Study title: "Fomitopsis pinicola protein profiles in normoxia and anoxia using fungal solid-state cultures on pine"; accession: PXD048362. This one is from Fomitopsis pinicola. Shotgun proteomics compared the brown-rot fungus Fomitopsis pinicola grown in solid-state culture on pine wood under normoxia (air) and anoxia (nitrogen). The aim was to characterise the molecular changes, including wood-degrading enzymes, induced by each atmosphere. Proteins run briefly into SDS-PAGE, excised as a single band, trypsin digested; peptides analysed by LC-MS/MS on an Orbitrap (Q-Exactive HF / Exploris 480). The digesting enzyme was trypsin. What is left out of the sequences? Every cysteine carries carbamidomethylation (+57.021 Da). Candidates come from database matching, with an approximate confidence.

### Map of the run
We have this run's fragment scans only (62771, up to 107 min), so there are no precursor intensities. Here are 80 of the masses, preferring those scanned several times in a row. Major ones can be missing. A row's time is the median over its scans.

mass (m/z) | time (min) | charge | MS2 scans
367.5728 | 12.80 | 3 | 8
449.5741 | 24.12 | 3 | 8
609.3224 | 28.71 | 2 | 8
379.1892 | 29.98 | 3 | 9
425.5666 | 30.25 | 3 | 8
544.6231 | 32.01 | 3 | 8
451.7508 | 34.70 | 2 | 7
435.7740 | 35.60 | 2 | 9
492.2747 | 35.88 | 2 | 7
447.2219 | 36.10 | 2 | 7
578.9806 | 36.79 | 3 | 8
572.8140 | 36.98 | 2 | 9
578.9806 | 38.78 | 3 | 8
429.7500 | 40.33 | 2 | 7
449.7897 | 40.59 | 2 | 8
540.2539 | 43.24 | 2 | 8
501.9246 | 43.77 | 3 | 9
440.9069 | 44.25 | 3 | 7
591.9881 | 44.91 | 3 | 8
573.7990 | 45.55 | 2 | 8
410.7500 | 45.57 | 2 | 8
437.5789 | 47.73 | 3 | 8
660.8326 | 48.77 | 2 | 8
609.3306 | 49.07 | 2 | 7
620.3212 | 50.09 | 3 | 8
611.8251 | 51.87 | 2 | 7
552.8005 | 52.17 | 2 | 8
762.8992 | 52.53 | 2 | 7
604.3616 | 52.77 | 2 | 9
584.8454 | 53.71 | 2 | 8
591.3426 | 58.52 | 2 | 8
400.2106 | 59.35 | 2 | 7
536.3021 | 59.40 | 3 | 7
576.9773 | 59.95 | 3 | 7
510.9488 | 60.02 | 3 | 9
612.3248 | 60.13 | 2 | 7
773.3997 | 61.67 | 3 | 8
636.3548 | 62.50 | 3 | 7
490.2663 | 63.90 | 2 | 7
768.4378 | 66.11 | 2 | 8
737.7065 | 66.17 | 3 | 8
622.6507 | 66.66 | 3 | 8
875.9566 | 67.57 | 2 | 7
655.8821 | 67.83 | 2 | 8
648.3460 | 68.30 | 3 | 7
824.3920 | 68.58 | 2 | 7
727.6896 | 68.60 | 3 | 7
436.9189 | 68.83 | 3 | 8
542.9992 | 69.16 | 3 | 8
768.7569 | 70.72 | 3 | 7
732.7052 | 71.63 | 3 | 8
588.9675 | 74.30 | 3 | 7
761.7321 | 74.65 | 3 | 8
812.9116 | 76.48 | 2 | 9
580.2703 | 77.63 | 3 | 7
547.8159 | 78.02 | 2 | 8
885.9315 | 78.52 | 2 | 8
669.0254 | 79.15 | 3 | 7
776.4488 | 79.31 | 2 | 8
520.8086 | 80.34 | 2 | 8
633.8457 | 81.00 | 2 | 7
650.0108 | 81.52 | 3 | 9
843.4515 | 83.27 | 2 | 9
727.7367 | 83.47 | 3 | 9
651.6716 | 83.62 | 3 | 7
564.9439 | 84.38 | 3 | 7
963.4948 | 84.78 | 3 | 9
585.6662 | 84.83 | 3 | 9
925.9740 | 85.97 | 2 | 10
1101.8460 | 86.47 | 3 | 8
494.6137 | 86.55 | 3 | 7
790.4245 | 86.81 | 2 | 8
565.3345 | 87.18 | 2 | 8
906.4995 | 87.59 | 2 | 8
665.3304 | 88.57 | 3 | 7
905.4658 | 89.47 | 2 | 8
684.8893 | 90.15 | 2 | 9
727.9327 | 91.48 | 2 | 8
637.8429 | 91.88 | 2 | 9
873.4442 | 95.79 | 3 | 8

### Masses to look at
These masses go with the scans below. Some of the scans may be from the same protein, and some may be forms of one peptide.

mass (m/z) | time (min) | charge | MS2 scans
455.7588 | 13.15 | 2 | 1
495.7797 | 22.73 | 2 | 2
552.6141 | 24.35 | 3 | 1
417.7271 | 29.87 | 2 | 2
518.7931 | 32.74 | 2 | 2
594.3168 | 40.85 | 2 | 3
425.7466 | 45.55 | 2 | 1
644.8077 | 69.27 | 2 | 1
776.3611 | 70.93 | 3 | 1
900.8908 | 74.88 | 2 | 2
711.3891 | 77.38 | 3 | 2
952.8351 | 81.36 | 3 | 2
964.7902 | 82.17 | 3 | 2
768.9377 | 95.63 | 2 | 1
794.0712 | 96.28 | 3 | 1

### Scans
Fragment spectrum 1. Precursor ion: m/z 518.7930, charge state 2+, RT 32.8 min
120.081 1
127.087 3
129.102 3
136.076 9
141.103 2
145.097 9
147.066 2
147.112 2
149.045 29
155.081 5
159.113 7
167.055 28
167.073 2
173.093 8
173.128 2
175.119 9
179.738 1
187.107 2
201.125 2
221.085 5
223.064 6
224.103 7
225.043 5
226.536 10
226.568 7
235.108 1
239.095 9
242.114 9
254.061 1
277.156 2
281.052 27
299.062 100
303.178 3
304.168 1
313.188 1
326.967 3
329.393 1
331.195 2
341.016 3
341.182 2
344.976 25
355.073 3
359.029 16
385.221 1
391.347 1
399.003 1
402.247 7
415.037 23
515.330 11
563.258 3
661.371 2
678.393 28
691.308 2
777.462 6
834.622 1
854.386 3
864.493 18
Proposed peptide: ATSVYLVQR 0.99
Source protein: DIS3-like exonuclease 2 (FOMPIDRAFT_49092, S8G070, Fomitopsis schrenkii)
Annotated peaks:
136.076,Imm-Y
145.097,a2
155.081,b2-H2O
173.093,b2
175.119,y1
242.114,b3-H2O
303.178,y2
341.182,b4-H2O
385.221,y3-NH3
402.247,y3
515.330,y4
661.371,y5-NH3
678.393,y5
777.462,y6
864.493,y7

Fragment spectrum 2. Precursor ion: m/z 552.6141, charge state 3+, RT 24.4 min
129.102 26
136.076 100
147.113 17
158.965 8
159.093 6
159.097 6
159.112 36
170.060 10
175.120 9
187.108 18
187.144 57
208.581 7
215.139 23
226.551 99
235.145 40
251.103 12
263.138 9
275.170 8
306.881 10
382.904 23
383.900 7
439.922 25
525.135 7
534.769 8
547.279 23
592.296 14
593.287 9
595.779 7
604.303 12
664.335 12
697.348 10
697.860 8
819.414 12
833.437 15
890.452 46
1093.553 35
Proposed peptide: VYSVNPYAEKTEQK 0.90
Source protein: DIS3-like exonuclease 2 (FOMPIDRAFT_49092, S8G070, Fomitopsis schrenkii)
Annotated peaks:
129.102,y1-H2O
136.076,Imm-Y
147.113,y1
235.145,a2
263.138,b2
275.170,y2
547.279,y9(2+)
595.779,y10-NH3(2+)
604.303,y10(2+)
697.348,y12(2+)
833.437,y7
1093.553,y9

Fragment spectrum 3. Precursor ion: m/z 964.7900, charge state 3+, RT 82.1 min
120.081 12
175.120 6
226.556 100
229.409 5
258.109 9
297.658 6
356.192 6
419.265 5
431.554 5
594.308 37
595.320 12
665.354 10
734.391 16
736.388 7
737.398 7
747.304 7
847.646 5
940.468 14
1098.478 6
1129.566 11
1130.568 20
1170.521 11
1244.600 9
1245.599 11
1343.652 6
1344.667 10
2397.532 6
Proposed peptide: STSPALGALGFSQSVDGFDDGFAAPGGHAR 0.60; or none of these 0.40
Source protein: DIS3-like exonuclease 2 (FOMPIDRAFT_49092, S8G070, Fomitopsis schrenkii), if the peptide is right
Annotated peaks:
120.081,Imm-F
175.120,y1
258.109,b3-H2O
297.658,y6(2+)
594.308,y6
665.354,y7
736.388,y8
940.468,y10
1170.521,y12
1343.652,y28-H2O(2+)

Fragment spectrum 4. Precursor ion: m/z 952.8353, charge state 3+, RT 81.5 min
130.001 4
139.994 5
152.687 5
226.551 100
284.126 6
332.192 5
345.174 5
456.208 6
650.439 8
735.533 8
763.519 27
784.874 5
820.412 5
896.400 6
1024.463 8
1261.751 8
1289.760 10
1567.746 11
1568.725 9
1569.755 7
Proposed peptide: RVPLIAIPTEQAPADFIQNSEAYANK 0.60; or none of these 0.40
Source protein: DIS3-like exonuclease 2 (FOMPIDRAFT_49092, S8G070, Fomitopsis schrenkii), if the peptide is right
Annotated peaks:
284.126,internal PAD
332.192,y3
456.208,internal PTEQ
650.439,b6
763.519,b7
896.400,y8
1024.463,y9
1289.760,b12
1567.746,y14

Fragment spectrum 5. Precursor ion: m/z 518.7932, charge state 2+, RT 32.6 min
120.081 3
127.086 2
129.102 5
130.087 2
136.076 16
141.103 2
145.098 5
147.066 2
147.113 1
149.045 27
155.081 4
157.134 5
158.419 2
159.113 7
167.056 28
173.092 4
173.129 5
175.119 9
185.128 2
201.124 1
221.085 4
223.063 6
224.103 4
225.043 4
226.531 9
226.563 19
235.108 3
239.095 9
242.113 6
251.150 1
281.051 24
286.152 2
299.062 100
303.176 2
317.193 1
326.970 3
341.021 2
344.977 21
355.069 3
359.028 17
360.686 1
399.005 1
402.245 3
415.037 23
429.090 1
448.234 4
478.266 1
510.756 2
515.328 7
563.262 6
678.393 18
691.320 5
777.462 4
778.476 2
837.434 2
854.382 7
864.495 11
Same precursor as scan 1 and at about the same time. The peaks in common include scan 1's b2, y1, y2, y3, y4, y5, y6 and y7.
Proposed peptide: ATSVYLVQR 0.99
Source protein: DIS3-like exonuclease 2 (FOMPIDRAFT_49092, S8G070, Fomitopsis schrenkii)
Annotated peaks:
136.076,Imm-Y
145.098,a2
155.081,b2-H2O
173.092,b2
175.119,y1
242.113,b3-H2O
286.152,y2-NH3
303.176,y2
402.245,y3
515.328,y4
678.393,y5
777.462,y6
864.495,y7
Likely also present: ALYQDMAAR (2+, m/z 519.76): b2 185.128, y3 317.193, y4 448.234, y5 563.262, y6 691.320, y7 854.382

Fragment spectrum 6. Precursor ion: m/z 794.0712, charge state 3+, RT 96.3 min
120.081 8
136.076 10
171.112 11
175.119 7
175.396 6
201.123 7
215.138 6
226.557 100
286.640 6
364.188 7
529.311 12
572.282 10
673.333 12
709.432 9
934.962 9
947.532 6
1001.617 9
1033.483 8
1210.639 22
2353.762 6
Proposed peptide: AVPMLPPALSEQLCSLTPGQDR 0.90
Source protein: DIS3-like exonuclease 2 (FOMPIDRAFT_49092, S8G070, Fomitopsis schrenkii)
Annotated peaks:
171.112,b2
175.119,y1
286.640,y5(2+)
572.282,y5
673.333,y6
934.962,y17(2+)
1033.483,y9

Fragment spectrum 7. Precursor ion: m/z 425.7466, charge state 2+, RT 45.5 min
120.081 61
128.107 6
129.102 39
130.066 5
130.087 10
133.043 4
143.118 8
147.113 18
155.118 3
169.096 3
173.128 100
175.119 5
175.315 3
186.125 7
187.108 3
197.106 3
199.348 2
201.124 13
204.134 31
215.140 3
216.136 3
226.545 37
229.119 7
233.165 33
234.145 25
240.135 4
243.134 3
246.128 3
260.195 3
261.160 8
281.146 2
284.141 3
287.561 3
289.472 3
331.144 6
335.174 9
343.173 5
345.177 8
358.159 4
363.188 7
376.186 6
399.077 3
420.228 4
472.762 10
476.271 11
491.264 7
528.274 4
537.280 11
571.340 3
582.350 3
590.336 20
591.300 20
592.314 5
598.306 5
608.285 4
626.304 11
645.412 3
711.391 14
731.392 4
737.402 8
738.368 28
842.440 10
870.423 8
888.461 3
Proposed peptide: LFVACIK 0.99
Source protein: DIS3-like exonuclease 2 (FOMPIDRAFT_49092, S8G070, Fomitopsis schrenkii)
Annotated peaks:
120.081,Imm-F
129.102,y1-H2O
130.087,y1-NH3
133.043,Imm-C(cam)
147.113,y1
233.165,a2
260.195,y2
261.160,b2
331.144,internal VAC
420.228,y3
491.264,y4
590.336,y5
591.300,b5
737.402,y6

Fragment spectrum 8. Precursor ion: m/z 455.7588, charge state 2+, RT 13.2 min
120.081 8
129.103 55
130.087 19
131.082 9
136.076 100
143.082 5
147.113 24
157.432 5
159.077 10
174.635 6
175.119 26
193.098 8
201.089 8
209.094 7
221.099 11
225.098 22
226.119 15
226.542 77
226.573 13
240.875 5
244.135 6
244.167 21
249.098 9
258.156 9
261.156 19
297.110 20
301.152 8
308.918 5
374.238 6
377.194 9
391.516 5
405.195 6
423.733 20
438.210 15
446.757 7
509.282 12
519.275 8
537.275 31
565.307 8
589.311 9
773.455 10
Proposed peptide: HSVNVLNK 0.99
Source protein: DIS3-like exonuclease 2 (FOMPIDRAFT_49092, S8G070, Fomitopsis schrenkii)
Annotated peaks:
129.103,y1-H2O
130.087,y1-NH3
147.113,y1
225.098,b2
261.156,y2
301.152,internal SVN
374.238,y3
438.210,b4
446.757,precursor-H2O(2+)
509.282,a5
537.275,b5
773.455,y7

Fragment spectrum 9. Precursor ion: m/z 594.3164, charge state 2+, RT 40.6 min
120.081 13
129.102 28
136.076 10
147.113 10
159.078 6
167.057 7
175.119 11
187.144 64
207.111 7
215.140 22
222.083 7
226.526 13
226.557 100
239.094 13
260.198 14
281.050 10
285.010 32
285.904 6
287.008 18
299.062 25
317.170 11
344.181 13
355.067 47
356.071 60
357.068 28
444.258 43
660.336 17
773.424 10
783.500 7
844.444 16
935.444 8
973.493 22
Proposed peptide: TLEAITDPTAR 0.99
Source protein: DIS3-like exonuclease 2 (FOMPIDRAFT_49092, S8G070, Fomitopsis schrenkii)
Annotated peaks:
175.119,y1
187.144,a2
215.140,b2
344.181,b3
444.258,y4
660.336,y6
773.424,y7
844.444,y8
973.493,y9

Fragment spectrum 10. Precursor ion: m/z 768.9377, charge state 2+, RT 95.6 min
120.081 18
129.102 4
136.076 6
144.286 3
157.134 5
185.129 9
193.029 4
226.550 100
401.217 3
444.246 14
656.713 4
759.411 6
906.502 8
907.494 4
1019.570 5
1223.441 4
Proposed peptide: LAFSVIFTITPEAK 0.90
Source protein: DIS3-like exonuclease 2 (FOMPIDRAFT_49092, S8G070, Fomitopsis schrenkii)
Annotated peaks:
120.081,Imm-F
129.102,y1-H2O
157.134,a2
185.129,b2
401.217,b4-H2O
444.246,y4
759.411,y7
906.502,y8
1019.570,y9

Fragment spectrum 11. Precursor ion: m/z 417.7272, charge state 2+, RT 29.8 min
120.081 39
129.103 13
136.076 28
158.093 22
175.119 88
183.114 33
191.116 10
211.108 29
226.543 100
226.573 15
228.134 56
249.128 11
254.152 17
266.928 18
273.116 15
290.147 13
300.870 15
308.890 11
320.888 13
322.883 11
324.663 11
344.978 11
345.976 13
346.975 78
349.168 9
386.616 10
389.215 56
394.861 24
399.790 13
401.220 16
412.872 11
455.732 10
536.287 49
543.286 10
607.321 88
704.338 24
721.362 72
Proposed peptide: LNAFVDR 0.99
Source protein: DIS3-like exonuclease 2 (FOMPIDRAFT_49092, S8G070, Fomitopsis schrenkii)
Annotated peaks:
120.081,Imm-F
158.093,y1-NH3
175.119,y1
211.108,b2-NH3
228.134,b2
290.147,y2
389.215,y3
536.287,y4
607.321,y5
704.338,y6-NH3
721.362,y6

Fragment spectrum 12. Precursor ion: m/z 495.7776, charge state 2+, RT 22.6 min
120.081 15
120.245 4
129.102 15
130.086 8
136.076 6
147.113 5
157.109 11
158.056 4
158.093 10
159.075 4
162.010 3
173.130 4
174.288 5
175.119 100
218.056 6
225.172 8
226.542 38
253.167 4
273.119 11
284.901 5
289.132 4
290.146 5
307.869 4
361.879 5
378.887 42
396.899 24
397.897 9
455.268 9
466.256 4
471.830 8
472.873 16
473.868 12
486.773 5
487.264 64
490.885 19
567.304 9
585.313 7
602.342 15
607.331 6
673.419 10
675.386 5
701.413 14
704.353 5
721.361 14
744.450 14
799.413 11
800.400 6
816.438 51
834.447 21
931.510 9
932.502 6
Compared with scan 11, this peptide measures about 156.10 Da heavier. The peaks in common include that scan's y1, y2 and y6.
Proposed peptide: RLNAFVDR 0.99
Source protein: DIS3-like exonuclease 2 (FOMPIDRAFT_49092, S8G070, Fomitopsis schrenkii)
Annotated peaks:
120.081,Imm-F
157.109,y1-H2O
158.093,y1-NH3
175.119,y1
253.167,b2-NH3
273.119,y2-NH3
290.146,y2
455.268,b4
486.773,precursor-H2O(2+)
487.264,precursor-NH3(2+)
585.313,b5-NH3
602.342,b5
673.419,a6
701.413,b6
721.361,y6
799.413,b7-NH3
816.438,b7
834.447,y7

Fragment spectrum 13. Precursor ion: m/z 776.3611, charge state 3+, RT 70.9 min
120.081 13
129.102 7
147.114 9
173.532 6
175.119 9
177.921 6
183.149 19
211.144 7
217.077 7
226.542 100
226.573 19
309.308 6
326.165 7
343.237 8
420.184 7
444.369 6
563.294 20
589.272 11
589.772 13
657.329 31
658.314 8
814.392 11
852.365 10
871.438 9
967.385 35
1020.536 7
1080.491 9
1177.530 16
Proposed peptide: LTFKLDEDGMPIDCEPYQR 0.90
Source protein: DIS3-like exonuclease 2 (FOMPIDRAFT_49092, S8G070, Fomitopsis schrenkii)
Annotated peaks:
120.081,Imm-F
175.119,y1
563.294,y4
589.272,y9(2+)
589.772,y9(2+)+i
852.365,y6
967.385,y7
1080.491,y8
1177.530,y9

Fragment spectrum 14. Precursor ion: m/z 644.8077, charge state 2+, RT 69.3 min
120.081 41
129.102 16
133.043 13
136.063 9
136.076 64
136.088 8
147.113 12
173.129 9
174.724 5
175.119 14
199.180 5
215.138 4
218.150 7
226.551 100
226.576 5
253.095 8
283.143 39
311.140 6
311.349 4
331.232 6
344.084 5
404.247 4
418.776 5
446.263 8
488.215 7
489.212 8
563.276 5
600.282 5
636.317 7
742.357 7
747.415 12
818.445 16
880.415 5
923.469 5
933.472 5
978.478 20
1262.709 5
Proposed peptide: YFCAGMLDIAK 0.99
Source protein: DIS3-like exonuclease 2 (FOMPIDRAFT_49092, S8G070, Fomitopsis schrenkii)
Annotated peaks:
120.081,Imm-F
129.102,y1-H2O
133.043,Imm-C(cam)
136.076,Imm-Y
147.113,y1
218.150,y2
283.143,a2
311.140,b2
331.232,y3
446.263,y4
563.276,y10(2+)
747.415,y7
818.445,y8
978.478,y9

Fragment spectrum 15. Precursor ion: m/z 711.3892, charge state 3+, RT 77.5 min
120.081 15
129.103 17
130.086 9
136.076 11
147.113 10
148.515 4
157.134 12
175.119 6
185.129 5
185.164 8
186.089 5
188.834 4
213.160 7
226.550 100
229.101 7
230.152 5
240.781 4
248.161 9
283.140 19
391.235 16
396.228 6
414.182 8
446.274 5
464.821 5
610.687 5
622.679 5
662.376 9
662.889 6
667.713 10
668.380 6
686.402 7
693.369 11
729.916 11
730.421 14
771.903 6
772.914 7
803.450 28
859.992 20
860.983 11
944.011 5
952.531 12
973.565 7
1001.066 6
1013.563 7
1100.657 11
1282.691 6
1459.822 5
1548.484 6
Proposed peptide: MPGQLFSGTLGLLRPSSAATK 0.90
Source protein: DIS3-like exonuclease 2 (FOMPIDRAFT_49092, S8G070, Fomitopsis schrenkii)
Annotated peaks:
120.081,Imm-F
129.103,y1-H2O
130.086,y1-NH3
147.113,y1
229.101,b2
230.152,y2-H2O
248.161,y2
283.140,internal PGQ
414.182,b4
667.713,y20(3+)
686.402,y14(2+)
729.916,y15(2+)
730.421,y15(2+)+i
803.450,y16(2+)
859.992,y17(2+)
944.011,y19-NH3(2+)
952.531,y19(2+)
1001.066,y20(2+)
1100.657,y11

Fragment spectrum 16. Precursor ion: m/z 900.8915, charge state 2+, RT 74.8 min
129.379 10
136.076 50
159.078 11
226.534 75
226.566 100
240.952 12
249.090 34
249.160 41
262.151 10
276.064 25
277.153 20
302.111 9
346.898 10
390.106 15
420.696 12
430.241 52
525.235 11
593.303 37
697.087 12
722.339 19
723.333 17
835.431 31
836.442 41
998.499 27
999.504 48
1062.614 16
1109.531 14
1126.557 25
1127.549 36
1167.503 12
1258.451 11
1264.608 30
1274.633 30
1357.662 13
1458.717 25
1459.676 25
Proposed peptide: DCNFPSEDFSENVLK 0.90
Source protein: DIS3-like exonuclease 2 (FOMPIDRAFT_49092, S8G070, Fomitopsis schrenkii)
Annotated peaks:
276.064,b2
390.106,b3
836.442,y7
1264.608,y11
Likely also present: YITM[Oxidation]FQYLEYPASR (2+, m/z 899.43): y2 262.151, b2 277.153, y4 430.241, b4 525.235, y5 593.303, y7 835.431, y8 998.499, y9 1126.557

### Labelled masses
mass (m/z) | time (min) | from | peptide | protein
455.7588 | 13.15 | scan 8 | HSVNVLNK | DIS3-like exonuclease 2 (S8G070)
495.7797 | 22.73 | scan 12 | RLNAFVDR | DIS3-like exonuclease 2 (S8G070)
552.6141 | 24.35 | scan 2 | VYSVNPYAEKTEQK | DIS3-like exonuclease 2 (S8G070)
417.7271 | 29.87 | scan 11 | LNAFVDR | DIS3-like exonuclease 2 (S8G070)
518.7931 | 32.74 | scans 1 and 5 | ATSVYLVQR | DIS3-like exonuclease 2 (S8G070)
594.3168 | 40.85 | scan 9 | TLEAITDPTAR | DIS3-like exonuclease 2 (S8G070)
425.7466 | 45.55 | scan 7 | LFVACIK | DIS3-like exonuclease 2 (S8G070)
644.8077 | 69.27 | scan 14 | YFCAGMLDIAK | DIS3-like exonuclease 2 (S8G070)
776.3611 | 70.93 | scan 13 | LTFKLDEDGMPIDCEPYQR | DIS3-like exonuclease 2 (S8G070)
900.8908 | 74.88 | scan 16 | DCNFPSEDFSENVLK | DIS3-like exonuclease 2 (S8G070)
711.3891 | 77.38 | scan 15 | MPGQLFSGTLGLLRPSSAATK | DIS3-like exonuclease 2 (S8G070)
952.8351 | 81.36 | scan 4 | RVPLIAIPTEQAPADFIQNSEAYANK (uncertain) | DIS3-like exonuclease 2 (S8G070), if the peptide is right
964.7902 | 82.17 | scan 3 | STSPALGALGFSQSVDGFDDGFAAPGGHAR (uncertain) | DIS3-like exonuclease 2 (S8G070), if the peptide is right
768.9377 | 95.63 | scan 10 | LAFSVIFTITPEAK | DIS3-like exonuclease 2 (S8G070)
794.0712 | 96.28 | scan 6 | AVPMLPPALSEQLCSLTPGQDR | DIS3-like exonuclease 2 (S8G070)

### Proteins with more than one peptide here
- Scans 1, 2, 5, 6, 7, 8, 9, 10, 11, 12, 13, 14, 15 and 16: 13 peptides of DIS3-like exonuclease 2 (FOMPIDRAFT_49092, S8G070, Fomitopsis schrenkii). These scans cover residues 134-141, 411-431, 493-499, 532-546, 623-667, 742-760, 802-809, 828-838, 854-864 and 1125-1138 of its 1138 residues. Scans 3 and 4 may belong here too.